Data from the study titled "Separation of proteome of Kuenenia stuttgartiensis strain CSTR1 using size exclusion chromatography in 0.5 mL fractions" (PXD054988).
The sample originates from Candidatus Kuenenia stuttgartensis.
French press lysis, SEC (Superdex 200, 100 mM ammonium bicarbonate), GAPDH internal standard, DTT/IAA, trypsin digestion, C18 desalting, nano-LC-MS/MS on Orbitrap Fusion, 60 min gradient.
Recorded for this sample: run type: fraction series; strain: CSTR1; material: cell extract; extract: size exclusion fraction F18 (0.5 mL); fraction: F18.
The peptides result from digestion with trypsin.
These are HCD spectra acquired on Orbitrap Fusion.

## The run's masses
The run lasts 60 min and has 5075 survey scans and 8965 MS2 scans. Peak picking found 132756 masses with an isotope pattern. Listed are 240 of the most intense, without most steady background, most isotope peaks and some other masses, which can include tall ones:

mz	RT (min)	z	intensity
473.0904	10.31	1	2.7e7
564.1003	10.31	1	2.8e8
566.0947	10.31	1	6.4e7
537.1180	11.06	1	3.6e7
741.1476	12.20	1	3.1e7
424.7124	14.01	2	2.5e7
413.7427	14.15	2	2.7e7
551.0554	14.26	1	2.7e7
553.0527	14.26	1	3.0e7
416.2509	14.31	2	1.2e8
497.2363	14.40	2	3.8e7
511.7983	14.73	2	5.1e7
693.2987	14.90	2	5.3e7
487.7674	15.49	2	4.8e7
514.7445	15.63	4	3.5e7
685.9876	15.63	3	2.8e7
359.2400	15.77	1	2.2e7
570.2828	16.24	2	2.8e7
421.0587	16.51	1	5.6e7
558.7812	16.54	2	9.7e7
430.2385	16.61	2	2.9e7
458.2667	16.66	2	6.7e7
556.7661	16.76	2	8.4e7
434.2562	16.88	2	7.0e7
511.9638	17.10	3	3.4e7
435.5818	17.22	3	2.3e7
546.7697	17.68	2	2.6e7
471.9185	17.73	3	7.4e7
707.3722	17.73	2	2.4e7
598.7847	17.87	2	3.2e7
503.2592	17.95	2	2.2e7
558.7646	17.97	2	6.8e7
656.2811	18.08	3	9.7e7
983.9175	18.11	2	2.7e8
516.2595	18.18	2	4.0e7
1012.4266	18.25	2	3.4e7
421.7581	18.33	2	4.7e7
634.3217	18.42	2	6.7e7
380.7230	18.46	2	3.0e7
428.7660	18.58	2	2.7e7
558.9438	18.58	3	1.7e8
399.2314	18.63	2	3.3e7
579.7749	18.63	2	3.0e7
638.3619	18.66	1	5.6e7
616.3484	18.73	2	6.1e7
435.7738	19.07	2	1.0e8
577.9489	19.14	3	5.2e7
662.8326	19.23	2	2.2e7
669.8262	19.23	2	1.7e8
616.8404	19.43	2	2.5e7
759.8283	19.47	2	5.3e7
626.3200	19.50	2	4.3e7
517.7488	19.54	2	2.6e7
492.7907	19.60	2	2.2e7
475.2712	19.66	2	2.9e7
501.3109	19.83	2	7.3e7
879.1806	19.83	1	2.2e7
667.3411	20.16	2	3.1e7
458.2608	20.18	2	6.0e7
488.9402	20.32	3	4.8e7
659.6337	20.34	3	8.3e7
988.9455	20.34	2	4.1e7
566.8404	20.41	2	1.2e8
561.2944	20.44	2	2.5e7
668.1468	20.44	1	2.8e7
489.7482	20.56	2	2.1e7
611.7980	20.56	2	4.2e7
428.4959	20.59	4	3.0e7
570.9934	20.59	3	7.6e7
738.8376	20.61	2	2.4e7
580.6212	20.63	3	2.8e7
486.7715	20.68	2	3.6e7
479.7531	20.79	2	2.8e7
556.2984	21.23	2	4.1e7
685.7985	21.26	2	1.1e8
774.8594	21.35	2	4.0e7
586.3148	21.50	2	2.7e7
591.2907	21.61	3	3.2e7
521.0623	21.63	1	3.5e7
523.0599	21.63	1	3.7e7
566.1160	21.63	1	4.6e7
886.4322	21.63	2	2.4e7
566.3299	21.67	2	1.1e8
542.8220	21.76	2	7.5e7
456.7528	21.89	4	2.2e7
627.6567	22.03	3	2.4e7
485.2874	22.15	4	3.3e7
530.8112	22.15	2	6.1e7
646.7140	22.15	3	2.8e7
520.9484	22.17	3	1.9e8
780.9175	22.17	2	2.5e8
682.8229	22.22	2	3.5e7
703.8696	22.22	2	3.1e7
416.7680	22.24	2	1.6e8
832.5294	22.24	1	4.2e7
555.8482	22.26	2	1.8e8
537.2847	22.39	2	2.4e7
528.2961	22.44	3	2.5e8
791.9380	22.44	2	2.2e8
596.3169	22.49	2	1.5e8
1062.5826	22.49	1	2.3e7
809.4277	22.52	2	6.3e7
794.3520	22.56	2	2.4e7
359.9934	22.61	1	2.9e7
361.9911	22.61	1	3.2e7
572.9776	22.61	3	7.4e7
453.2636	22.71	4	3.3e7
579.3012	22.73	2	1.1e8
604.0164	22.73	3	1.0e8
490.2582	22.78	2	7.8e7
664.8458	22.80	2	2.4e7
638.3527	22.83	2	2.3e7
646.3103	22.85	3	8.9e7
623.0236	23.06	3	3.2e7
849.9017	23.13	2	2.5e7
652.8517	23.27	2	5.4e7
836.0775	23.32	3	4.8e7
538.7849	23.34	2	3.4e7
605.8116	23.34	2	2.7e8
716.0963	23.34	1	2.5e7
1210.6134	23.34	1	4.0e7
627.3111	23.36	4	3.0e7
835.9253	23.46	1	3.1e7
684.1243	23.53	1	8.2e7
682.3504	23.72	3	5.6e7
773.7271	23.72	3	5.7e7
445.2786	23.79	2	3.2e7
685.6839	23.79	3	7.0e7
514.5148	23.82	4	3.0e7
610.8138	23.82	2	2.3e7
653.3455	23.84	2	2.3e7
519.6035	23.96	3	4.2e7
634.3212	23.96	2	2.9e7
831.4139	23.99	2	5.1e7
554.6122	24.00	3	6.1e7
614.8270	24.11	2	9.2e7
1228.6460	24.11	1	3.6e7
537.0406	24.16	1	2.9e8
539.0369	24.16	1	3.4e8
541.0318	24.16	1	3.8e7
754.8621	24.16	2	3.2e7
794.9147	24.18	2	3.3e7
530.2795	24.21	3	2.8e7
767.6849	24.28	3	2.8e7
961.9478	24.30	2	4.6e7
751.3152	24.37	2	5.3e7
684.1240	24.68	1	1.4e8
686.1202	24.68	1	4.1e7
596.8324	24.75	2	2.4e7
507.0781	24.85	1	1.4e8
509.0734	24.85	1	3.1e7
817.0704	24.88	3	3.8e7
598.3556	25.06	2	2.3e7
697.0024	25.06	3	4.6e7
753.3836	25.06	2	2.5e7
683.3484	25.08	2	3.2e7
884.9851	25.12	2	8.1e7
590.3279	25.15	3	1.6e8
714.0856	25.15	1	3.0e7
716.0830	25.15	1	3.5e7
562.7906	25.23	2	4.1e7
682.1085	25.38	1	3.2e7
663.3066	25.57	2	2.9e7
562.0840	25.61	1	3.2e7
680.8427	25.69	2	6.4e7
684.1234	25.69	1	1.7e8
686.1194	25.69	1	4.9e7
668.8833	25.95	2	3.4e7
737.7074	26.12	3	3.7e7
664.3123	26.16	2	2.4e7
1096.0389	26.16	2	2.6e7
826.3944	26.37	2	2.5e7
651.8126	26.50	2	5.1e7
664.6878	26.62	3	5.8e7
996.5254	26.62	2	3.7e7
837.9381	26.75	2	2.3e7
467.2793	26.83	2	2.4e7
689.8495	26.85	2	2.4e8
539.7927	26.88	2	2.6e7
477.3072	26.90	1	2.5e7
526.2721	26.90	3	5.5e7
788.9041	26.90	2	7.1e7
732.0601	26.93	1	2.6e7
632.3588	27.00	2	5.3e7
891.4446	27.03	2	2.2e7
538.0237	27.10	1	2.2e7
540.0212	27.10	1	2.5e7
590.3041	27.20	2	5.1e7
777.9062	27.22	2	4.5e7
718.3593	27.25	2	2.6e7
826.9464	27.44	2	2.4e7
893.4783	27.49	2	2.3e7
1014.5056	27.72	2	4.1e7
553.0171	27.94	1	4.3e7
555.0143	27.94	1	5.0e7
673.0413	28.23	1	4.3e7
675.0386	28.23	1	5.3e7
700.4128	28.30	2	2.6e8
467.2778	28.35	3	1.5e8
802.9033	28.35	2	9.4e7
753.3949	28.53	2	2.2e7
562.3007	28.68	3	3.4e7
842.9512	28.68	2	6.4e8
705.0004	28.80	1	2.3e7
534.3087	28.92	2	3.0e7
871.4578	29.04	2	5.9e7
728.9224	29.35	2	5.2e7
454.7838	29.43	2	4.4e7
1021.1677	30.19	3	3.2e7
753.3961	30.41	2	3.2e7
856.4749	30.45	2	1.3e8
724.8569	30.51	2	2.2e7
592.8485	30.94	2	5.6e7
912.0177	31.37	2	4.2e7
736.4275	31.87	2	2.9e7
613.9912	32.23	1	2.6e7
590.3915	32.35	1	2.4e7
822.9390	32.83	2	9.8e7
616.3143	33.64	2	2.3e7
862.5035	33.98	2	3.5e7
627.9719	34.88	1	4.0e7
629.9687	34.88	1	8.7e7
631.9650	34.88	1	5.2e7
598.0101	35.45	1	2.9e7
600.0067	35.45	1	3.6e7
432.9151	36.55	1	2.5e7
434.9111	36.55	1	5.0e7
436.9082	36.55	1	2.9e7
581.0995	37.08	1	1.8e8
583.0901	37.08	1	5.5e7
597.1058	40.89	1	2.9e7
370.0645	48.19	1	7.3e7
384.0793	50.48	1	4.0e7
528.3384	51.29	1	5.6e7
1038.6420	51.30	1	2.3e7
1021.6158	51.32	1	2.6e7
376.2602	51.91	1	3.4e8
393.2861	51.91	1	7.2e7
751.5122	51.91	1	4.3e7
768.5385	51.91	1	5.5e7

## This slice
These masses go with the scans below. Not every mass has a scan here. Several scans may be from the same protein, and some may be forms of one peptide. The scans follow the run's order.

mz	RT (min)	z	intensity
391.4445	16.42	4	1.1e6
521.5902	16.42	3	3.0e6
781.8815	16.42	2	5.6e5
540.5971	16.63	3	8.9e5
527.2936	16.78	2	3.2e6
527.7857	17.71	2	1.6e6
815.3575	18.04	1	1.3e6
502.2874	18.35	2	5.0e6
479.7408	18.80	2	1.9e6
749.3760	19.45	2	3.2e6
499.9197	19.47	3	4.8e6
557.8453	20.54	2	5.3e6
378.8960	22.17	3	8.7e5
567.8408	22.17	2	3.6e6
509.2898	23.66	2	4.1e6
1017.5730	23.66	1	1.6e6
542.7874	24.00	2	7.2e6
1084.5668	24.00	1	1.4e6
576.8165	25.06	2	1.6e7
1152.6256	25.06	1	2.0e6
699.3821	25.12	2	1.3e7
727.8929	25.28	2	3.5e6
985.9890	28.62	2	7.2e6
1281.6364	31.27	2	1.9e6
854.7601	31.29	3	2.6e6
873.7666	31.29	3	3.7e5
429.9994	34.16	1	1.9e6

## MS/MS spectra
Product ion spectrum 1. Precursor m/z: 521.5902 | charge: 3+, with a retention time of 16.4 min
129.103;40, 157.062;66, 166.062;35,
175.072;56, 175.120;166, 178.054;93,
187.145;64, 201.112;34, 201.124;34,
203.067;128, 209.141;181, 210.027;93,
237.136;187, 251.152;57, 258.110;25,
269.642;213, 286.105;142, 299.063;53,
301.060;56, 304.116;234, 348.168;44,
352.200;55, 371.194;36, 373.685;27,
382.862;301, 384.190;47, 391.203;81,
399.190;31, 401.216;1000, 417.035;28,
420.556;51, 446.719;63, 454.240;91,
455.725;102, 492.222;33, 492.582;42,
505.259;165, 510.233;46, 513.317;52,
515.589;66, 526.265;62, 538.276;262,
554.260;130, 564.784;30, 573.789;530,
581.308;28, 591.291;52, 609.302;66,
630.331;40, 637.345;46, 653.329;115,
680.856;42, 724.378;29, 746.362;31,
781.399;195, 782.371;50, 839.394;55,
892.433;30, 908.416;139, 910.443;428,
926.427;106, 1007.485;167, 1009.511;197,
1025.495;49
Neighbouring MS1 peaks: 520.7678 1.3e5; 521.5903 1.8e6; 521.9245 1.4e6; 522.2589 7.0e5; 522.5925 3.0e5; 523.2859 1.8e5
Assignment: SDTIHVEGSVHPER - 99%
Protein: Ribosome-binding ATPase YchF (ychF, Q1PWD1, Kuenenia stuttgartiensis)
Assigned peaks: 175.120 = y1 +R, 401.216 = y3 +PE, 201.112 = y3++, 538.276 = y4 +H, 269.642 = y4++, 637.345 = y5 +V, 724.378 = y6 +S, 781.399 = y7 +G, 391.203 = y7++, 910.443 = y8 +E, 455.725 = y8++, 1009.511 = y9 +V, 505.259 = y9++, 573.789 = y10++ +H, 630.331 = y11++ +I, 420.556 = y11+++, 680.856 = y12++ +T, 454.240 = y12+++, 492.582 = y13+++ +D, 203.067 = b2 +SD, 304.116 = b3 +T, 554.260 = b5 +IH, 653.329 = b6 +V, 782.371 = b7 +E, 839.394 = b8 +G, 926.427 = b9 +S, 1025.495 = b10 +V, 384.190 = y3-NH3, 892.433 = y8-H2O, 446.719 = y8-H2O++, 564.784 = y10-H2O++, 286.105 = b3-H2O, 399.190 = b4-H2O, 908.416 = b9-H2O, 1007.485 = b10-H2O, 175.072 = a2, 526.265 = a5, 515.589 = precursor-H2O+++, 209.141 = HV-CO internal, 237.136 = HV internal, 251.152 = IH internal, 352.200 = TIH internal

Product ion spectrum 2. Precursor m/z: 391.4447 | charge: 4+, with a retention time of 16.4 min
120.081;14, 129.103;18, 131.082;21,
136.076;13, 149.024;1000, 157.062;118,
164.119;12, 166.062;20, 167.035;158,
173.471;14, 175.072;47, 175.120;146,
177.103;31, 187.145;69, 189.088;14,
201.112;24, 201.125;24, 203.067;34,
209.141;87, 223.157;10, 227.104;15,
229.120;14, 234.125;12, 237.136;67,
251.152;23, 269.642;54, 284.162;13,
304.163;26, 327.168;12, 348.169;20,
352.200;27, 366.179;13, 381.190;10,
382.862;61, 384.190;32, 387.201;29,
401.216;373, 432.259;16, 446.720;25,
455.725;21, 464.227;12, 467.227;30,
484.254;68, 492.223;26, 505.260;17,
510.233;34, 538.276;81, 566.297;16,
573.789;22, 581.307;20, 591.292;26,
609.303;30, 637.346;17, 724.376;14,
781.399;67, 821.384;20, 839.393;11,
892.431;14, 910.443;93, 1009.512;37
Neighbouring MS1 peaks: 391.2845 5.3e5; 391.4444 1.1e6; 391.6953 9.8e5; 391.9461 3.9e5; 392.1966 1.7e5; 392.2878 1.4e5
The same neutral mass as scan 1, in a different charge state and at about the same time. Recurring here: scan 1's y5, y6, y7, y8, y8++, y9, y9++ and y10++.
Assignment: SDTIHVEGSVHPER - 99%
Protein: Ribosome-binding ATPase YchF (ychF, Q1PWD1, Kuenenia stuttgartiensis)
Assigned peaks: 175.120 = y1 +R, 304.163 = y2 +E, 401.216 = y3 +P, 201.112 = y3++, 538.276 = y4 +H, 269.642 = y4++, 637.346 = y5 +V, 724.376 = y6 +S, 781.399 = y7 +G, 910.443 = y8 +E, 455.725 = y8++, 1009.512 = y9 +V, 505.260 = y9++, 573.789 = y10++ +H, 382.862 = y10+++, 203.067 = b2 +SD, 327.168 = b6++, 839.393 = b8 +EG, 384.190 = y3-NH3, 892.431 = y8-H2O, 446.720 = y8-H2O++, 821.384 = b8-H2O, 175.072 = a2, 348.169 = HVE-H2O internal, 352.200 = TIH internal, 366.179 = HVE internal, 381.190 = GSVH internal, 467.227 = DTIH internal

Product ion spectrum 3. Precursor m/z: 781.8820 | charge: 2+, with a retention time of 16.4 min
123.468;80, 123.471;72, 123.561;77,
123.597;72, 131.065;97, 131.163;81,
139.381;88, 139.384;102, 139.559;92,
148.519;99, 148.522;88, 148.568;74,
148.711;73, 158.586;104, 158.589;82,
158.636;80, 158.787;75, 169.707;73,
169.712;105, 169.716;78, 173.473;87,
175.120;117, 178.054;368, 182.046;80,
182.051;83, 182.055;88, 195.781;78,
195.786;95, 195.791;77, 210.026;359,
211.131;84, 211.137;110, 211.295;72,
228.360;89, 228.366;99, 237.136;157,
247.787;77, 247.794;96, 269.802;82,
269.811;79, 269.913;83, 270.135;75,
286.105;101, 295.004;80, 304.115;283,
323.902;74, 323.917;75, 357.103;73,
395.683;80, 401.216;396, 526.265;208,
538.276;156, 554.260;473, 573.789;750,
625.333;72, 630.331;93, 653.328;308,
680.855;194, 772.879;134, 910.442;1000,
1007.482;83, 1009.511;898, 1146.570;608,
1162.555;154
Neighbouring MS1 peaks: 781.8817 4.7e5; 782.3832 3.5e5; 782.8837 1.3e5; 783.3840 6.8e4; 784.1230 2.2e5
The same neutral mass as scan 2, in a different charge state and at about the same time. The peaks in common include scan 2's y1, y3, y4, y8, y9 and y10++.
Assignment: SDTIHVEGSVHPER - 99%
Protein: Ribosome-binding ATPase YchF (ychF, Q1PWD1, Kuenenia stuttgartiensis)
Assigned peaks: 175.120 = y1 +R, 401.216 = y3 +PE, 538.276 = y4 +H, 910.442 = y8, 1009.511 = y9 +V, 1146.570 = y10 +H, 573.789 = y10++, 630.331 = y11++ +I, 680.855 = y12++ +T, 304.115 = b3 +SDT, 554.260 = b5 +IH, 653.328 = b6 +V, 1162.555 = b11, 286.105 = b3-H2O, 1007.482 = b10-H2O, 526.265 = a5, 625.333 = a6, 772.879 = precursor-H2O++, 237.136 = HV internal

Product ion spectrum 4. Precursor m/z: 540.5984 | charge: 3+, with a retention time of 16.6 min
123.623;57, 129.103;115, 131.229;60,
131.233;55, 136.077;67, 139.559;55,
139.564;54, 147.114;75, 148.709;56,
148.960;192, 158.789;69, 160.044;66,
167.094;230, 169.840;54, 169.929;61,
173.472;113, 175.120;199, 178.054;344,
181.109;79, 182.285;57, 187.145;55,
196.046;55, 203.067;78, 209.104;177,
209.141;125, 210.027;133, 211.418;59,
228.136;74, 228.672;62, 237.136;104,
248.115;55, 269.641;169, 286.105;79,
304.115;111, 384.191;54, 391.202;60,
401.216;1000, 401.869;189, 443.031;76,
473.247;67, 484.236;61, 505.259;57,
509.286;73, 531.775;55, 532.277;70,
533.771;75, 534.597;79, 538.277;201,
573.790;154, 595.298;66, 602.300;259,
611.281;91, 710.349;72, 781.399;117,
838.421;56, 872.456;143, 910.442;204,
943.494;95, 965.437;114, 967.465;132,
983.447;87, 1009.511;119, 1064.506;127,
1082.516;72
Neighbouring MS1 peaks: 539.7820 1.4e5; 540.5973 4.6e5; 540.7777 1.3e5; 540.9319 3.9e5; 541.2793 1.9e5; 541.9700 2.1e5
Compared with scan 2, the neutral mass is about 57.02 Da heavier. Recurring here: scan 2's y1, y3, y4, y4++, y7, y8, y9 and y9++. Shifted by that mass, divided by the ion's charge: scan 2's y10++ to 602.300.
Assignment: SDTIH[+57.0215]VEGSVHPER - 75%
Protein: Ribosome-binding ATPase YchF (ychF, Q1PWD1, Kuenenia stuttgartiensis), if the peptide is right
Assigned peaks: 175.120 = y1 +R, 401.216 = y3 +PE, 538.277 = y4 +H, 269.641 = y4++, 781.399 = y7 +GSV, 391.202 = y7++, 910.442 = y8 +E, 1009.511 = y9 +V, 505.259 = y9++, 602.300 = y10++ +H[+57.0215], 473.247 = y12+++ +TI, 203.067 = b2 +SD, 304.115 = b3 +T, 611.281 = b5 +IH[+57.0215], 710.349 = b6 +V, 983.447 = b9 +EGS, 1082.516 = b10 +V, 384.191 = y3-NH3, 286.105 = b3-H2O, 965.437 = b9-H2O, 1064.506 = b10-H2O, 534.597 = precursor-H2O+++, 209.141 = VH-CO internal, 237.136 = VH internal

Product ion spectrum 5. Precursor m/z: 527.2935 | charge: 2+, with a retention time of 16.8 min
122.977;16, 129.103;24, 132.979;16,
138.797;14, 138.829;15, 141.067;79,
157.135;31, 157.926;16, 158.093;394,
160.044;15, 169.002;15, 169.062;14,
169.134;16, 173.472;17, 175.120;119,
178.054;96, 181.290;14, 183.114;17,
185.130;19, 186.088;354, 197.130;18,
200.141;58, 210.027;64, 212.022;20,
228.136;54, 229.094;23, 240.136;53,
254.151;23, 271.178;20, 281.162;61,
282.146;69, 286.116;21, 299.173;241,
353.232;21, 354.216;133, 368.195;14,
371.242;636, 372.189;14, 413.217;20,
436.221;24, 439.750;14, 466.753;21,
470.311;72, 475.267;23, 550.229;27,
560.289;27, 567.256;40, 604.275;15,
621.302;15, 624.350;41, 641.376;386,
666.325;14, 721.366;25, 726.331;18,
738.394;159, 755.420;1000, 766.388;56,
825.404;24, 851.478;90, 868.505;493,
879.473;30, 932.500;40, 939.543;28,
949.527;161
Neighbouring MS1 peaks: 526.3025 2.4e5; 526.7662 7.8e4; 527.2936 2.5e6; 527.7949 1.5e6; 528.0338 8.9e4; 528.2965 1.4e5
Assignment: NALNNGVPVR - 99%
Protein: Ribosome-binding ATPase YchF (ychF, Q1PWD1, Kuenenia stuttgartiensis)
Assigned peaks: 175.120 = y1 +R, 371.242 = y3 +PV, 470.311 = y4 +V, 641.376 = y6 +NG, 755.420 = y7 +N, 868.505 = y8 +L, 939.543 = y9 +A, 186.088 = b2 +NA, 299.173 = b3 +L, 413.217 = b4 +N, 879.473 = b9, 353.232 = y3-H2O, 354.216 = y3-NH3, 624.350 = y6-NH3, 738.394 = y7-NH3, 851.478 = y8-NH3, 169.062 = b2-NH3, 281.162 = b3-H2O, 282.146 = b3-NH3, 567.256 = b6-NH3, 666.325 = b7-NH3, 158.093 = a2, 271.178 = a3, 157.135 = AL-CO internal, 169.134 = VP-CO internal, 185.130 = AL internal, 197.130 = VP internal, 200.141 = LN-CO internal, 228.136 = LN internal, 229.094 = NN internal, 254.151 = GVP internal, 286.116 = NNG internal, 368.195 = NGVP internal

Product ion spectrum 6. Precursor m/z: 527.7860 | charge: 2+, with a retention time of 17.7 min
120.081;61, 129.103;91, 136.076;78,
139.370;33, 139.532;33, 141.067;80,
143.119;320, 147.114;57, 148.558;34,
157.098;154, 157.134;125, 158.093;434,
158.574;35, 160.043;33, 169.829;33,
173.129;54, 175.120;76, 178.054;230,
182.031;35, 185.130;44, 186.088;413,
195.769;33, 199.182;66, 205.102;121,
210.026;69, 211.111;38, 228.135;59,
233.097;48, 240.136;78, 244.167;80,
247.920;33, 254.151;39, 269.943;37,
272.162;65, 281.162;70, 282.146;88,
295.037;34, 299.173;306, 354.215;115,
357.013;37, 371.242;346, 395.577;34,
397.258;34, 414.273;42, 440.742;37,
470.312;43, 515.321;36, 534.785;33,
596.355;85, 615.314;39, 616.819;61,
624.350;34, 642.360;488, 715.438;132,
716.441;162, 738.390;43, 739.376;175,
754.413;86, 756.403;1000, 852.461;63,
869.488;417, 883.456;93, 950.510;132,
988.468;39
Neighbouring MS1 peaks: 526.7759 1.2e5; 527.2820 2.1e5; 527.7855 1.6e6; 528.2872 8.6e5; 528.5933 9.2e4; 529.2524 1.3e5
Against scan 5, the neutral mass is about 0.98 Da heavier. Shared peaks include scan 5's b2, b3, y1, y3 and y4. Shifted by that mass: that scan's y6 to 642.360, y7 to 756.403, y8 to 869.488.
Assignment: NALNN[+0.9840]GVPVR - 98%
Protein: Ribosome-binding ATPase YchF (ychF, Q1PWD1, Kuenenia stuttgartiensis)
Assigned peaks: 175.120 = y1 +R, 371.242 = y3 +PV, 470.312 = y4 +V, 642.360 = y6 +N[+0.9840]G, 756.403 = y7 +N, 869.488 = y8 +L, 186.088 = b2 +NA, 299.173 = b3 +L, 354.215 = y3-NH3, 739.376 = y7-NH3, 852.461 = y8-NH3, 281.162 = b3-H2O, 282.146 = b3-NH3, 158.093 = a2, 129.103 = GV-CO internal, 157.098 = GV internal, 157.134 = AL-CO internal, 185.130 = AL internal, 228.135 = LN internal, 254.151 = GVP internal

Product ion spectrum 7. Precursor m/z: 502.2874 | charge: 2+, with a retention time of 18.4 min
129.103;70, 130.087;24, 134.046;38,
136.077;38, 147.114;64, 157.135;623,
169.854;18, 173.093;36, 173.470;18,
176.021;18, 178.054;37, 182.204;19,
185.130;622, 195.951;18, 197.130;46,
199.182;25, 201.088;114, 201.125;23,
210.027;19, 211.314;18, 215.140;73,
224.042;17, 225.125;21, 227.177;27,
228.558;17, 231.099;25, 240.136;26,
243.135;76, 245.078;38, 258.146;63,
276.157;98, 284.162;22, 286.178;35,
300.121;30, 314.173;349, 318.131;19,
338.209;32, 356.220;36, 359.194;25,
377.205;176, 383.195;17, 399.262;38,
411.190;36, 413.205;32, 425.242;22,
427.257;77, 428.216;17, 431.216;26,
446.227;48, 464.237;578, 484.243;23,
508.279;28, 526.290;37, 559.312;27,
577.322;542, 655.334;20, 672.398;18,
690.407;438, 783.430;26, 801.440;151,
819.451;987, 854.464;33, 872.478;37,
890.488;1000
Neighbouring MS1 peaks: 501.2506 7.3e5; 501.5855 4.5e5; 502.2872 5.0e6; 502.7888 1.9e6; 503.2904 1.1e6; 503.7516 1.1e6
Assignment: IAEIISTEK - 99%
Protein: Ribosome-binding ATPase YchF (ychF, Q1PWD1, Kuenenia stuttgartiensis)
Assigned peaks: 147.114 = y1 +K, 276.157 = y2 +E, 377.205 = y3 +T, 464.237 = y4 +S, 577.322 = y5 +I, 690.407 = y6 +I, 819.451 = y7 +E, 890.488 = y8 +A, 185.130 = b2 +IA, 314.173 = b3 +E, 427.257 = b4 +I, 129.103 = y1-H2O, 130.087 = y1-NH3, 258.146 = y2-H2O, 359.194 = y3-H2O, 446.227 = y4-H2O, 559.312 = y5-H2O, 672.398 = y6-H2O, 801.440 = y7-H2O, 872.478 = y8-H2O, 157.135 = a2, 286.178 = a3, 399.262 = a4, 173.093 = AE-CO internal, 199.182 = II-CO internal, 201.088 = AE internal, 201.125 = IS internal, 215.140 = EI-CO internal, 225.125 = EI-H2O internal, 227.177 = II internal, 231.099 = TE internal, 243.135 = EI internal, 300.121 = STE-H2O internal, 318.131 = STE internal, 338.209 = EII-H2O internal, 356.220 = EII internal, 431.216 = ISTE internal

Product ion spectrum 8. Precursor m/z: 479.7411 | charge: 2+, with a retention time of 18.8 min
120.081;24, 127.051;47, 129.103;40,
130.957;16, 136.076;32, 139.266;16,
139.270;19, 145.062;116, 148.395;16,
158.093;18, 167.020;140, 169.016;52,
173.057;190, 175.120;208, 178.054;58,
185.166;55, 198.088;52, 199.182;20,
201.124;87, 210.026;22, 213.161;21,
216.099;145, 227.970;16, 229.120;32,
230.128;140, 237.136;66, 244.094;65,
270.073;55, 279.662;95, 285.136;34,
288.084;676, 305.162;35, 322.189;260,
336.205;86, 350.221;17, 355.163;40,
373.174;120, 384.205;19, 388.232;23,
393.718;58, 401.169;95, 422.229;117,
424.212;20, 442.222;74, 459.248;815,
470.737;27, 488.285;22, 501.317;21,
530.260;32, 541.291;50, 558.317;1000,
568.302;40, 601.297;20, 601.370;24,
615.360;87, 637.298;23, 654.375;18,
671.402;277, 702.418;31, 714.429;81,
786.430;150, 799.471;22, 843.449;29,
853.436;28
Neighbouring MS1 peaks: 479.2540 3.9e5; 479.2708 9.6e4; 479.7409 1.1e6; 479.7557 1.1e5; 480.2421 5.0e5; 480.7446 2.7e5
Assignment: DGDIVHFR - 99%
Protein: Ribosome-binding ATPase YchF (ychF, Q1PWD1, Kuenenia stuttgartiensis)
Assigned peaks: 175.120 = y1 +R, 322.189 = y2 +F, 459.248 = y3 +H, 558.317 = y4 +V, 279.662 = y4++, 671.402 = y5 +I, 336.205 = y5++, 786.430 = y6 +D, 393.718 = y6++, 843.449 = y7 +G, 422.229 = y7++, 173.057 = b2 +DG, 288.084 = b3 +D, 401.169 = b4 +I, 637.298 = b6 +VH, 158.093 = y1-NH3, 305.162 = y2-NH3, 442.222 = y3-NH3, 541.291 = y4-NH3, 654.375 = y5-NH3, 270.073 = b3-H2O, 145.062 = a2, 373.174 = a4, 470.737 = precursor-H2O++, 185.166 = IV-CO internal, 201.124 = DI-CO internal, 213.161 = IV internal, 229.120 = DI internal, 237.136 = VH internal, 285.136 = HF internal, 350.221 = IVH internal, 384.205 = VHF internal, 120.081 = immonium F

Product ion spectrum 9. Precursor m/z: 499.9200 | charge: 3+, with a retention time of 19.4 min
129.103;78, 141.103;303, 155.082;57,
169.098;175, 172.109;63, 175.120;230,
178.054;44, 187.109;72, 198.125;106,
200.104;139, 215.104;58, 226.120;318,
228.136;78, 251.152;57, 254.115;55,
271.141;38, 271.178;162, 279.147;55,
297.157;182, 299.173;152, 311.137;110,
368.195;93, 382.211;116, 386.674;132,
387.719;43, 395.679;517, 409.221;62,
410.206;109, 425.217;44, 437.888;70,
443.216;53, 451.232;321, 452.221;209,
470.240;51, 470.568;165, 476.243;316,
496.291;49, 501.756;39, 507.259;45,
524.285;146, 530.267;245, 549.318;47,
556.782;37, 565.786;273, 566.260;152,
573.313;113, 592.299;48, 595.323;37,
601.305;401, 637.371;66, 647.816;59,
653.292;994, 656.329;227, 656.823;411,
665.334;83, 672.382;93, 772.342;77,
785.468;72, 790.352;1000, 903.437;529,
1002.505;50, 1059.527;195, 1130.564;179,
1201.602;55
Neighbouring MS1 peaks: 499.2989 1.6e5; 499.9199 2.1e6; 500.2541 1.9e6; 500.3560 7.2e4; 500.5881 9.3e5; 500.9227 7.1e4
Assignment: APQAAGVIHSDFER - 99%
Protein: Ribosome-binding ATPase YchF (ychF, Q1PWD1, Kuenenia stuttgartiensis)
Assigned peaks: 175.120 = y1 +R, 451.232 = y3 +FE, 226.120 = y3++, 566.260 = y4 +D, 653.292 = y5 +S, 790.352 = y6 +H, 395.679 = y6++, 903.437 = y7 +I, 452.221 = y7++, 1002.505 = y8 +V, 501.756 = y8++, 1059.527 = y9 +G, 530.267 = y9++, 1130.564 = y10 +A, 565.786 = y10++, 1201.602 = y11 +A, 601.305 = y11++, 665.334 = y12++ +Q, 476.243 = y13+++ +P, 169.098 = b2 +AP, 297.157 = b3 +Q, 368.195 = b4 +A, 595.323 = b7 +AGV, 772.342 = y6-H2O, 386.674 = y6-H2O++, 443.216 = y7-H2O++, 556.782 = y10-H2O++, 592.299 = y11-H2O++, 656.329 = y12-H2O++, 656.823 = y12-NH3++, 279.147 = b3-H2O, 141.103 = a2, 172.109 = QA-CO internal, 200.104 = QA internal, 228.136 = AGV internal, 251.152 = IH internal, 271.141 = QAA internal, 299.173 = AAGV internal, 425.217 = PQAAG internal, 524.285 = PQAAGV internal

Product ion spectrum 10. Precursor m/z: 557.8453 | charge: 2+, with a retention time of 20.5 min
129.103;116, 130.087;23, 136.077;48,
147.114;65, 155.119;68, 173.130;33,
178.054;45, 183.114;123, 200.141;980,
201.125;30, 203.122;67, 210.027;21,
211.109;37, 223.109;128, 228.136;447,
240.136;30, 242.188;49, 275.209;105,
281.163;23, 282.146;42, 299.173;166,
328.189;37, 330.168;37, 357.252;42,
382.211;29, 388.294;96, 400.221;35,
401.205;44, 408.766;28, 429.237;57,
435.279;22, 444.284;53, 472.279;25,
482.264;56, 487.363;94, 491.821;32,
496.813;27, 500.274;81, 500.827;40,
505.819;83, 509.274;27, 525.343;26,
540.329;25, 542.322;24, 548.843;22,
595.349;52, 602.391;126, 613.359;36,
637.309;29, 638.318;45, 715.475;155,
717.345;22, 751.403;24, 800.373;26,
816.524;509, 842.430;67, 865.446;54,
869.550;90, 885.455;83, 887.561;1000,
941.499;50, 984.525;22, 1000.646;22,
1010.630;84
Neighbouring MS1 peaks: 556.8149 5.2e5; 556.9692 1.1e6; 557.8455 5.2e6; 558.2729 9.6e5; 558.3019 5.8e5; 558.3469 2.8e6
Assignment: NLATIDVLKK - 99%
Protein: Ribosome-binding ATPase YchF (ychF, Q1PWD1, Kuenenia stuttgartiensis)
Assigned peaks: 147.114 = y1 +K, 275.209 = y2 +K, 388.294 = y3 +L, 487.363 = y4 +V, 602.391 = y5 +D, 715.475 = y6 +I, 816.524 = y7 +T, 408.766 = y7++, 887.561 = y8 +A, 444.284 = y8++, 1000.646 = y9 +L, 500.827 = y9++, 228.136 = b2 +NL, 299.173 = b3 +A, 400.221 = b4 +T, 129.103 = y1-H2O, 130.087 = y1-NH3, 869.550 = y8-H2O, 435.279 = y8-H2O++, 491.821 = y9-H2O++, 211.109 = b2-NH3, 281.163 = b3-H2O, 282.146 = b3-NH3, 382.211 = b4-H2O, 200.141 = a2, 548.843 = precursor-H2O++, 242.188 = LK internal, 328.189 = IDV internal, 330.168 = TID internal, 401.205 = ATID internal, 429.237 = TIDV internal
Probable co-eluting peptide: SYNIEFNTK (2+), giving 509.274 = y4, 638.318 = y5, 751.403 = y6, 865.446 = y7

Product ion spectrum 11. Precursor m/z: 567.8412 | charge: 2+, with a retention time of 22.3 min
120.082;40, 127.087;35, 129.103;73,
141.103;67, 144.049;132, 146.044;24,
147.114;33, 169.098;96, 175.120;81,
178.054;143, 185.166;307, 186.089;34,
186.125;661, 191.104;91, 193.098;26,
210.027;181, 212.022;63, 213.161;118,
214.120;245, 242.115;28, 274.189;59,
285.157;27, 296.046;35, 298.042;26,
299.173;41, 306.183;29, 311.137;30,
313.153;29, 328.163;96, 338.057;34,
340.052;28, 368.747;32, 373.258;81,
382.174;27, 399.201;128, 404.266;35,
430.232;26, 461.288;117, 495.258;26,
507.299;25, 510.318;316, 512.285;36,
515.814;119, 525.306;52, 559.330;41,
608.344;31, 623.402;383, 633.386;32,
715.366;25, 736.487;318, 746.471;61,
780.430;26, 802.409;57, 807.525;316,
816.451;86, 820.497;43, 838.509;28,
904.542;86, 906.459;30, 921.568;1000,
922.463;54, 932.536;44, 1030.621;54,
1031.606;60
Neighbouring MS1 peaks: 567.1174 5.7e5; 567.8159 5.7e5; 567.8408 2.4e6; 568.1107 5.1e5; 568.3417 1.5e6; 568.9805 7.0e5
Assignment: NVNALLHVVR - 99%
Protein: Ribosome-binding ATPase YchF (ychF, Q1PWD1, Kuenenia stuttgartiensis)
Assigned peaks: 175.120 = y1 +R, 274.189 = y2 +V, 373.258 = y3 +V, 510.318 = y4 +H, 623.402 = y5 +L, 736.487 = y6 +L, 368.747 = y6++, 807.525 = y7 +A, 404.266 = y7++, 921.568 = y8 +N, 461.288 = y8++, 214.120 = b2 +NV, 328.163 = b3 +N, 399.201 = b4 +A, 512.285 = b5 +L, 904.542 = y8-NH3, 311.137 = b3-NH3, 382.174 = b4-NH3, 495.258 = b5-NH3, 608.344 = b6-NH3, 186.125 = a2, 559.330 = precursor-NH3++, 186.089 = NA internal, 285.157 = VNA internal, 299.173 = NAL internal

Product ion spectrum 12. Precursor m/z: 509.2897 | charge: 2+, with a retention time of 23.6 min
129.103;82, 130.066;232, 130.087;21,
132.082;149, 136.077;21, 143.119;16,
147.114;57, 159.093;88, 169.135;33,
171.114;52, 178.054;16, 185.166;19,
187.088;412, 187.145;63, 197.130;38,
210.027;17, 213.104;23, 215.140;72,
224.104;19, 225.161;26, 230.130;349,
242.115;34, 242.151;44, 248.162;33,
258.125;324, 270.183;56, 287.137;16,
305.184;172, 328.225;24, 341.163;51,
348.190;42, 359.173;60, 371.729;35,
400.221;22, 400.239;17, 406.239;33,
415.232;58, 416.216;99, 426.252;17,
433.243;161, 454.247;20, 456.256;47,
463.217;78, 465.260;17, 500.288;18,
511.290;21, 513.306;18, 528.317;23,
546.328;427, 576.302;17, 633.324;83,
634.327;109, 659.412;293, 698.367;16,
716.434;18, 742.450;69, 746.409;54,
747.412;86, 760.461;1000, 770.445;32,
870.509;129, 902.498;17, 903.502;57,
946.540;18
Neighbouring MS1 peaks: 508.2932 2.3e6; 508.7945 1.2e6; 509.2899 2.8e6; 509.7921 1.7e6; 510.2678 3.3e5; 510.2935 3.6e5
Assignment: AWTILQGTK - 99%
Protein: Ribosome-binding ATPase YchF (ychF, Q1PWD1, Kuenenia stuttgartiensis)
Assigned peaks: 147.114 = y1 +K, 248.162 = y2 +T, 305.184 = y3 +G, 433.243 = y4 +Q, 546.328 = y5 +L, 659.412 = y6 +I, 760.461 = y7 +T, 946.540 = y8 +W, 258.125 = b2 +AW, 359.173 = b3 +T, 129.103 = y1-H2O, 130.087 = y1-NH3, 415.232 = y4-H2O, 416.216 = y4-NH3, 528.317 = y5-H2O, 742.450 = y7-H2O, 371.729 = y7-H2O++, 465.260 = y8-NH3++, 341.163 = b3-H2O, 454.247 = b4-H2O, 230.130 = a2, 500.288 = precursor-H2O++, 187.145 = TI-CO internal, 197.130 = TI-H2O internal, 215.140 = TI internal, 242.151 = LQ internal, 287.137 = QGT internal, 328.225 = TIL internal, 400.221 = LQGT internal, 159.093 = immonium W

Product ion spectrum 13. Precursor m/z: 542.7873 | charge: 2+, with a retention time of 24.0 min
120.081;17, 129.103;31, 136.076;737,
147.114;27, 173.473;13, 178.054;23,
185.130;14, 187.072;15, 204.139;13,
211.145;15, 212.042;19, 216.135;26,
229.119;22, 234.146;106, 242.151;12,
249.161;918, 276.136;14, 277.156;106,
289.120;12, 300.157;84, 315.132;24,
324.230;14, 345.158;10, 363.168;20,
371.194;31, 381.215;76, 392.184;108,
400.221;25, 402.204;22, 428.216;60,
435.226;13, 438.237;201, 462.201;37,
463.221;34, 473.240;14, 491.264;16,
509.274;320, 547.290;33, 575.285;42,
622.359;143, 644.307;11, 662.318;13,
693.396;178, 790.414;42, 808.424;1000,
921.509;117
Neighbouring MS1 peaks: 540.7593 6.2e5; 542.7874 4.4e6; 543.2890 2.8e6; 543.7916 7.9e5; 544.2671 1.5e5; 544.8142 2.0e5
Assignment: YIDAIAGFSK - 99%
Protein: Ribosome-binding ATPase YchF (ychF, Q1PWD1, Kuenenia stuttgartiensis)
Assigned peaks: 147.114 = y1 +K, 234.146 = y2 +S, 381.215 = y3 +F, 438.237 = y4 +G, 509.274 = y5 +A, 622.359 = y6 +I, 693.396 = y7 +A, 808.424 = y8 +D, 921.509 = y9 +I, 277.156 = b2 +YI, 392.184 = b3 +D, 463.221 = b4 +A, 129.103 = y1-H2O, 216.135 = y2-H2O, 491.264 = y5-H2O, 790.414 = y8-H2O, 249.161 = a2, 435.226 = a4, 185.130 = AI internal, 187.072 = DA internal, 229.119 = ID internal, 242.151 = IAG internal, 276.136 = AGF internal, 300.157 = IDA internal, 363.168 = AGFS internal, 371.194 = DAIA internal, 120.081 = immonium F, 136.076 = immonium Y

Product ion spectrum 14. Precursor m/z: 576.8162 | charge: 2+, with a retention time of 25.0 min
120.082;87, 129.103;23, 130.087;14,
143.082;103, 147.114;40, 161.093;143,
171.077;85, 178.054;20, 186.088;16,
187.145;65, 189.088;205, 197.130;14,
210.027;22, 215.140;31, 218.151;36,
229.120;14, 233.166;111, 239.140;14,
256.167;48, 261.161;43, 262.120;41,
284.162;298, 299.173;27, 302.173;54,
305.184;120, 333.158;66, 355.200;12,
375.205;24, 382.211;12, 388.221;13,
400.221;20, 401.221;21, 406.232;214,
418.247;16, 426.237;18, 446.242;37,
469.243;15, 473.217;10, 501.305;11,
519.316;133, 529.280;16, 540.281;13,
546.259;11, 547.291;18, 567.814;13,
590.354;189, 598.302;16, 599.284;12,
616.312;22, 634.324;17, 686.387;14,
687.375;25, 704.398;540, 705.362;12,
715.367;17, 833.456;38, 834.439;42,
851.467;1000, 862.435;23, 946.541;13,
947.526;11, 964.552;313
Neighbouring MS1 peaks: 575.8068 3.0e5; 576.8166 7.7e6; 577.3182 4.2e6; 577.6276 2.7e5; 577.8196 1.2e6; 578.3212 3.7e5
Assignment: STIFNALTSAK - 99%
Protein: Ribosome-binding ATPase YchF (ychF, Q1PWD1, Kuenenia stuttgartiensis)
Assigned peaks: 147.114 = y1 +K, 218.151 = y2 +A, 305.184 = y3 +S, 406.232 = y4 +T, 519.316 = y5 +L, 590.354 = y6 +A, 704.398 = y7 +N, 851.467 = y8 +F, 426.237 = y8++, 964.552 = y9 +I, 189.088 = b2 +ST, 302.173 = b3 +I, 634.324 = b6 +FNA, 129.103 = y1-H2O, 130.087 = y1-NH3, 388.221 = y4-H2O, 501.305 = y5-H2O, 686.387 = y7-H2O, 687.375 = y7-NH3, 833.456 = y8-H2O, 834.439 = y8-NH3, 946.541 = y9-H2O, 947.526 = y9-NH3, 171.077 = b2-H2O, 284.162 = b3-H2O, 546.259 = b5-NH3, 616.312 = b6-H2O, 161.093 = a2, 567.814 = precursor-H2O++, 186.088 = NA internal, 187.145 = TI-CO internal, 197.130 = TI-H2O internal, 215.140 = TI internal, 233.166 = IF-CO internal, 261.161 = IF internal, 262.120 = FN internal, 299.173 = NAL internal, 333.158 = FNA internal, 375.205 = IFN internal, 400.221 = NALT internal, 446.242 = IFNA internal, 120.082 = immonium F

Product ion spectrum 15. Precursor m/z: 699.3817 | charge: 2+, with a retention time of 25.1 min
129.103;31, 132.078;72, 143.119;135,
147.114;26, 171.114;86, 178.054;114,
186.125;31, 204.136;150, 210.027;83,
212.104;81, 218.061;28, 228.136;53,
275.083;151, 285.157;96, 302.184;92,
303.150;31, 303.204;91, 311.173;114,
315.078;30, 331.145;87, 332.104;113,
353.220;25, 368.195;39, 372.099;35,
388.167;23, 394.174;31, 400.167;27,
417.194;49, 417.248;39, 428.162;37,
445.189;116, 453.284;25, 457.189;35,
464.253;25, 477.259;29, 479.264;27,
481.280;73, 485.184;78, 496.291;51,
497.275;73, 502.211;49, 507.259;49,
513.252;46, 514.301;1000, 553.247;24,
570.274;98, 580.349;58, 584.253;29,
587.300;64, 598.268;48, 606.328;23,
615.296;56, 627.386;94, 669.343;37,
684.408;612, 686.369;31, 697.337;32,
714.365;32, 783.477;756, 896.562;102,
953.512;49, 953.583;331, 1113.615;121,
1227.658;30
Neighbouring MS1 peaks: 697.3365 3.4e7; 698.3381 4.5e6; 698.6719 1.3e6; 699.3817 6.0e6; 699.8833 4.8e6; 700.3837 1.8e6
Assignment: GLNC[+57.0215]GIVGLPNVGK - 99%
Protein: Ribosome-binding ATPase YchF (ychF, Q1PWD1, Kuenenia stuttgartiensis)
Assigned peaks: 147.114 = y1 +K, 204.136 = y2 +G, 303.204 = y3 +V, 417.248 = y4 +N, 514.301 = y5 +P, 627.386 = y6 +L, 684.408 = y7 +G, 783.477 = y8 +V, 896.562 = y9 +I, 953.583 = y10 +G, 1113.615 = y11 +C[+57.0215], 1227.658 = y12 +N, 171.114 = b2 +GL, 285.157 = b3 +N, 445.189 = b4 +C[+57.0215], 502.211 = b5 +G, 615.296 = b6 +I, 714.365 = b7 +V, 129.103 = y1-H2O, 186.125 = y2-H2O, 497.275 = y5-NH3, 428.162 = b4-NH3, 485.184 = b5-NH3, 598.268 = b6-NH3, 697.337 = b7-NH3, 143.119 = a2, 417.194 = a4, 587.300 = a6, 686.369 = a7, 212.104 = PN internal, 218.061 = C[+57.0215]G internal, 228.136 = LN internal, 275.083 = NC[+57.0215] internal, 311.173 = PNV internal, 331.145 = C[+57.0215]GI internal, 332.104 = NC[+57.0215]G internal, 368.195 = PNVG internal, 388.167 = LNC[+57.0215] internal

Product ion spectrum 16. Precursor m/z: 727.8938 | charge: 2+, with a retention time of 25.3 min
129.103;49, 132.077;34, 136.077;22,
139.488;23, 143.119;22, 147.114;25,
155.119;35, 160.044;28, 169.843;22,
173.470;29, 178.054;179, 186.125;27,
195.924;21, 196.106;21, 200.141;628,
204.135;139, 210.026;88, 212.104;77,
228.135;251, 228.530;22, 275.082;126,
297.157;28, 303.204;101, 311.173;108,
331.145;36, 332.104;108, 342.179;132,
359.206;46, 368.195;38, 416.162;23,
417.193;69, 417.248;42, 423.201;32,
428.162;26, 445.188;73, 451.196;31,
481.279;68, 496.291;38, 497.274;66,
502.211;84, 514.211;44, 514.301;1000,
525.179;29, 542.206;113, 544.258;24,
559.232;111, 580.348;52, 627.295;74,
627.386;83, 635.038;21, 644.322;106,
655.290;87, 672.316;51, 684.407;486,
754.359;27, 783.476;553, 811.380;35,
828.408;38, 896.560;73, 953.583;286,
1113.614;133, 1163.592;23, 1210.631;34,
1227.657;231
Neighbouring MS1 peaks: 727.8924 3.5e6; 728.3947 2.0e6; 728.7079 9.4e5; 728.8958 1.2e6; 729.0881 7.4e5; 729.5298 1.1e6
Against scan 15, the neutral mass is about 57.02 Da heavier. The peaks in common include scan 15's y5, y6, y7, y8, y9, y10, y11 and y12. Moved by the same mass: scan 15's b2 to 228.135, b3 to 342.179, b4 to 502.211, b5 to 559.232, b6 to 672.316.
Assignment: [+57.0215]-GLNC[+57.0215]GIVGLPNVGK - 50%
Protein: Ribosome-binding ATPase YchF (ychF, Q1PWD1, Kuenenia stuttgartiensis), if the peptide is right
Assigned peaks: 147.114 = y1 +K, 204.135 = y2 +G, 303.204 = y3 +V, 417.248 = y4 +N, 514.301 = y5 +P, 627.386 = y6 +L, 684.407 = y7 +G, 783.476 = y8 +V, 896.560 = y9 +I, 953.583 = y10 +G, 1113.614 = y11 +C[+57.0215], 1227.657 = y12 +N, 228.135 = b2 +[+57.0215]-GL, 342.179 = b3 +N, 502.211 = b4 +C[+57.0215], 559.232 = b5 +G, 672.316 = b6 +I, 828.408 = b8 +VG, 129.103 = y1-H2O, 186.125 = y2-H2O, 497.274 = y5-NH3, 1210.631 = y12-NH3, 542.206 = b5-NH3, 655.290 = b6-NH3, 754.359 = b7-NH3, 811.380 = b8-NH3, 200.141 = a2, 644.322 = a6, 212.104 = PN internal, 275.082 = NC[+57.0215] internal, 311.173 = PNV internal, 331.145 = C[+57.0215]GI internal, 332.104 = NC[+57.0215]G internal, 368.195 = PNVG internal, 445.188 = LNC[+57.0215]G internal

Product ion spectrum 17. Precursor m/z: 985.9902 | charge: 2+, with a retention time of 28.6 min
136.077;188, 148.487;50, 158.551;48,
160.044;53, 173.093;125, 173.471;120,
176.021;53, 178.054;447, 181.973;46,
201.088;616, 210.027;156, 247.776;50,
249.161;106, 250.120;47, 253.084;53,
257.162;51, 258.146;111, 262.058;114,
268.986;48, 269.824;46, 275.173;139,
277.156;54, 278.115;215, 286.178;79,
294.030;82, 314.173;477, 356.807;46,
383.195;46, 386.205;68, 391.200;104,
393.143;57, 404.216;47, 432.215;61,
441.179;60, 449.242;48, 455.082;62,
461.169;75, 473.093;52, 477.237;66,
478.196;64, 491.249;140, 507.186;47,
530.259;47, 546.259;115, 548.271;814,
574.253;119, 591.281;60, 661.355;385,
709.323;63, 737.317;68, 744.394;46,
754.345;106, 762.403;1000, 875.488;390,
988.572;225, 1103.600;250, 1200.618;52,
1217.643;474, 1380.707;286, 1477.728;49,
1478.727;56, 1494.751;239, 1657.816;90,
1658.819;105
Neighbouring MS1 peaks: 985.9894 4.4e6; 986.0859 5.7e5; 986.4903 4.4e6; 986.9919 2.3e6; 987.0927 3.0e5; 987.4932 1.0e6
Assignment: AEIYNYNDLITLGSEQK - 99%
Protein: Ribosome-binding ATPase YchF (ychF, Q1PWD1, Kuenenia stuttgartiensis)
Assigned peaks: 275.173 = y2 +QK, 404.216 = y3 +E, 491.249 = y4 +S, 548.271 = y5 +G, 661.355 = y6 +L, 762.403 = y7 +T, 875.488 = y8 +I, 988.572 = y9 +L, 1103.600 = y10 +D, 1217.643 = y11 +N, 1380.707 = y12 +Y, 1494.751 = y13 +N, 1657.816 = y14 +Y, 201.088 = b2 +AE, 314.173 = b3 +I, 477.237 = b4 +Y, 591.281 = b5 +N, 754.345 = b6 +Y, 257.162 = y2-H2O, 258.146 = y2-NH3, 386.205 = y3-H2O, 530.259 = y5-H2O, 744.394 = y7-H2O, 1200.618 = y11-NH3, 1477.728 = y13-NH3, 574.253 = b5-NH3, 737.317 = b6-NH3, 173.093 = a2, 286.178 = a3, 449.242 = a4, 249.161 = IY-CO internal, 250.120 = YN-CO internal, 277.156 = IY internal, 278.115 = YN internal, 391.200 = IYN internal, 393.143 = YND internal, 441.179 = YNY internal, 507.186 = NYND internal, 136.077 = immonium Y, 1478.727 = y13-NH3 M+1, 1658.819 = y14 M+1

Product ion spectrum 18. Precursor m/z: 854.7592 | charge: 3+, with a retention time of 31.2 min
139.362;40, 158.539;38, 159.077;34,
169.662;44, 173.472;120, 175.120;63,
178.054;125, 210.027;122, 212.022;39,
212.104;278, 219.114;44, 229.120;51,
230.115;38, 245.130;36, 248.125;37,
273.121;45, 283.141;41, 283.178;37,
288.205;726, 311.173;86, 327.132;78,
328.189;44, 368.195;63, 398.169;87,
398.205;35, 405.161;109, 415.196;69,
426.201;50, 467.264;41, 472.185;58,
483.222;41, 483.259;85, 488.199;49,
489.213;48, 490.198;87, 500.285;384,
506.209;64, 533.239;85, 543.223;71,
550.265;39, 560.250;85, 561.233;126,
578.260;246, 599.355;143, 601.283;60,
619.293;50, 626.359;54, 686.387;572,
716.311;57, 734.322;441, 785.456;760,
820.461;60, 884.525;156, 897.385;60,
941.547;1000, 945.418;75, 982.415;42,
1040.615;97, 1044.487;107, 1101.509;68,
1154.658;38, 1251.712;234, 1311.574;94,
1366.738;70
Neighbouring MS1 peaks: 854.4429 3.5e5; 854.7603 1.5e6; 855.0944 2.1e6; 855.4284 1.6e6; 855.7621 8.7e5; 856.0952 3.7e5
Assignment: AASANYPFC[+57.0215]TIDPNVGVVSVPDIR - 99%
Protein: Ribosome-binding ATPase YchF (ychF, Q1PWD1, Kuenenia stuttgartiensis)
Assigned peaks: 175.120 = y1 +R, 288.205 = y2 +I, 500.285 = y4 +PD, 599.355 = y5 +V, 686.387 = y6 +S, 785.456 = y7 +V, 884.525 = y8 +V, 941.547 = y9 +G, 1040.615 = y10 +V, 1154.658 = y11 +N, 1251.712 = y12 +P, 626.359 = y12++, 1366.738 = y13 +D, 230.115 = b3 +AAS, 415.196 = b5 +AN, 578.260 = b6 +Y, 982.415 = b9 +PFC[+57.0215], 1311.574 = b12 +TID, 483.259 = y4-NH3, 212.104 = b3-H2O, 283.141 = b4-H2O, 398.169 = b5-NH3, 560.250 = b6-H2O, 561.233 = b6-NH3, 550.265 = a6, 159.077 = AS internal, 229.120 = ID internal, 245.130 = PF internal, 273.121 = SAN internal, 311.173 = PNV internal, 327.132 = DPN internal, 368.195 = PNVG internal, 405.161 = PFC[+57.0215] internal, 426.201 = DPNV internal, 467.264 = PNVGV internal, 490.198 = C[+57.0215]TID internal, 506.209 = PFC[+57.0215]T internal, 619.293 = PFC[+57.0215]TI internal, 734.322 = PFC[+57.0215]TID internal

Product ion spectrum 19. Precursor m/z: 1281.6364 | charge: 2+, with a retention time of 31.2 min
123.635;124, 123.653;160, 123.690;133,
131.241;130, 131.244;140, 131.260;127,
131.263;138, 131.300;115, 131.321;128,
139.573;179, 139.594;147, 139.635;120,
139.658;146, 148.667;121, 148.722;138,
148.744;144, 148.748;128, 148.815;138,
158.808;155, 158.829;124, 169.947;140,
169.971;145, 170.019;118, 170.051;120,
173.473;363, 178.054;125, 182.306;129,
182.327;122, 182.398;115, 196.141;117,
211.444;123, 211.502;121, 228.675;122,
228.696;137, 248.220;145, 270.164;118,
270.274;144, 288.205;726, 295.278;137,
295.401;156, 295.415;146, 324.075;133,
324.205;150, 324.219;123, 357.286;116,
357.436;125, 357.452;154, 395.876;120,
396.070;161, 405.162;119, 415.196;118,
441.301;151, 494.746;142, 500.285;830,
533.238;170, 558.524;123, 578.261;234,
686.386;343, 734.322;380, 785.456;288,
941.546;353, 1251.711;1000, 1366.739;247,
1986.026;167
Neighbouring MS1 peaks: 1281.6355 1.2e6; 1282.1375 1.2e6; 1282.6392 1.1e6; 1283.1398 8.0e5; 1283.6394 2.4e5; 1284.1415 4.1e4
The same neutral mass as scan 18, in a different charge state and at about the same time. The peaks in common include that scan's b6, y2, y4, y6, y7, y9, y12 and y13.
Assignment: AASANYPFC[+57.0215]TIDPNVGVVSVPDIR - 90%
Protein: Ribosome-binding ATPase YchF (ychF, Q1PWD1, Kuenenia stuttgartiensis)
Assigned peaks: 288.205 = y2 +IR, 500.285 = y4 +PD, 686.386 = y6 +SV, 785.456 = y7 +V, 941.546 = y9 +GV, 1251.711 = y12 +PNV, 1366.739 = y13 +D, 415.196 = b5, 578.261 = b6 +Y, 405.162 = PFC[+57.0215] internal, 734.322 = PFC[+57.0215]TID internal

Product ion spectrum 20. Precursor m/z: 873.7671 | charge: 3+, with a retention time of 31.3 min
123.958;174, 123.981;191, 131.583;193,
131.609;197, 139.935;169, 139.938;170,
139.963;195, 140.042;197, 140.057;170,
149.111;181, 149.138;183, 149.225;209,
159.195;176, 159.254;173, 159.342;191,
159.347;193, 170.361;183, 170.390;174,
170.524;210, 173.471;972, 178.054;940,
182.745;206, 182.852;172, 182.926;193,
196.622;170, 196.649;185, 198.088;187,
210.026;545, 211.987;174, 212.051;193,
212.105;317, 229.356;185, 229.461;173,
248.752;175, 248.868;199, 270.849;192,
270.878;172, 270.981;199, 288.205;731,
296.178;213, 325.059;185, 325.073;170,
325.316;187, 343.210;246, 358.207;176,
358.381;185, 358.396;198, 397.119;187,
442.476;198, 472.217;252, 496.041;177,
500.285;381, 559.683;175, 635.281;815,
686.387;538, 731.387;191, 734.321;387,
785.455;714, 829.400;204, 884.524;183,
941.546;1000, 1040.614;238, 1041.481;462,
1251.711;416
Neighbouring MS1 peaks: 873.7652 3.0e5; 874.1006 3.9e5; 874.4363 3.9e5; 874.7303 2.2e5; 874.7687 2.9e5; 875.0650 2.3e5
Assignment: [+57.0215]-AASANYPFC[+57.0215]TIDPNVGVVSVPDIR - 30%
Protein: Ribosome-binding ATPase YchF (ychF, Q1PWD1, Kuenenia stuttgartiensis), if the peptide is right
Assigned peaks: 288.205 = y2 +IR, 500.285 = y4 +PD, 686.387 = y6 +SV, 785.455 = y7 +V, 884.524 = y8 +V, 941.546 = y9 +G, 1040.614 = y10 +V, 1251.711 = y12 +PN, 472.217 = b5, 635.281 = b6 +Y, 734.321 = PFC[+57.0215]TID internal

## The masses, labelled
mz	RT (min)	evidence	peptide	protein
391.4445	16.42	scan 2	SDTIHVEGSVHPER	ychF
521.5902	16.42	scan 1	SDTIHVEGSVHPER	ychF
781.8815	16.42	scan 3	SDTIHVEGSVHPER	ychF
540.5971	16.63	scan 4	SDTIH[+57.0215]VEGSVHPER (uncertain)	ychF, if the peptide is right
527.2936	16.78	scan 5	NALNNGVPVR	ychF
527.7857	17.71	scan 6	NALNN[+0.9840]GVPVR	ychF
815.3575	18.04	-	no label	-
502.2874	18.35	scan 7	IAEIISTEK	ychF
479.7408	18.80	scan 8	DGDIVHFR	ychF
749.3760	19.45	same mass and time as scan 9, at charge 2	APQAAGVIHSDFER	ychF
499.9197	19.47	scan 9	APQAAGVIHSDFER	ychF
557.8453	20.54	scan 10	NLATIDVLKK	ychF
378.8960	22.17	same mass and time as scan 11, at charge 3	NVNALLHVVR	ychF
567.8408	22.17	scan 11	NVNALLHVVR	ychF
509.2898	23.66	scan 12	AWTILQGTK	ychF
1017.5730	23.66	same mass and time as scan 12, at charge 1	AWTILQGTK	ychF
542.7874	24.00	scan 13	YIDAIAGFSK	ychF
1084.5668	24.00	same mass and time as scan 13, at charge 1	YIDAIAGFSK	ychF
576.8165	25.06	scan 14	STIFNALTSAK	ychF
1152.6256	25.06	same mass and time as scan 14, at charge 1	STIFNALTSAK	ychF
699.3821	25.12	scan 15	GLNC[+57.0215]GIVGLPNVGK	ychF
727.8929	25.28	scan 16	[+57.0215]-GLNC[+57.0215]GIVGLPNVGK (uncertain)	ychF, if the peptide is right
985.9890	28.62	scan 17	AEIYNYNDLITLGSEQK	ychF
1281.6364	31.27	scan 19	AASANYPFC[+57.0215]TIDPNVGVVSVPDIR	ychF
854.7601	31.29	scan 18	AASANYPFC[+57.0215]TIDPNVGVVSVPDIR	ychF
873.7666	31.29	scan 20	[+57.0215]-AASANYPFC[+57.0215]TIDPNVGVVSVPDIR (only a guess)	ychF, if the peptide is right
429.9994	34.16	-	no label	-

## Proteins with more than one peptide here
- Scans 1, 2, 3, 5, 6, 7, 8, 9, 10, 11, 12, 13, 14, 15, 17, 18 and 19: 13 peptides of Ribosome-binding ATPase YchF (ychF, Q1PWD1, Kuenenia stuttgartiensis). These scans cover residues 2-50, 54-62, 96-105, 110-123, 158-167, 170-179, 217-226, 291-313, 318-334 and 352-359 of its 362 residues. Scans 4, 16 and 20 may belong here too.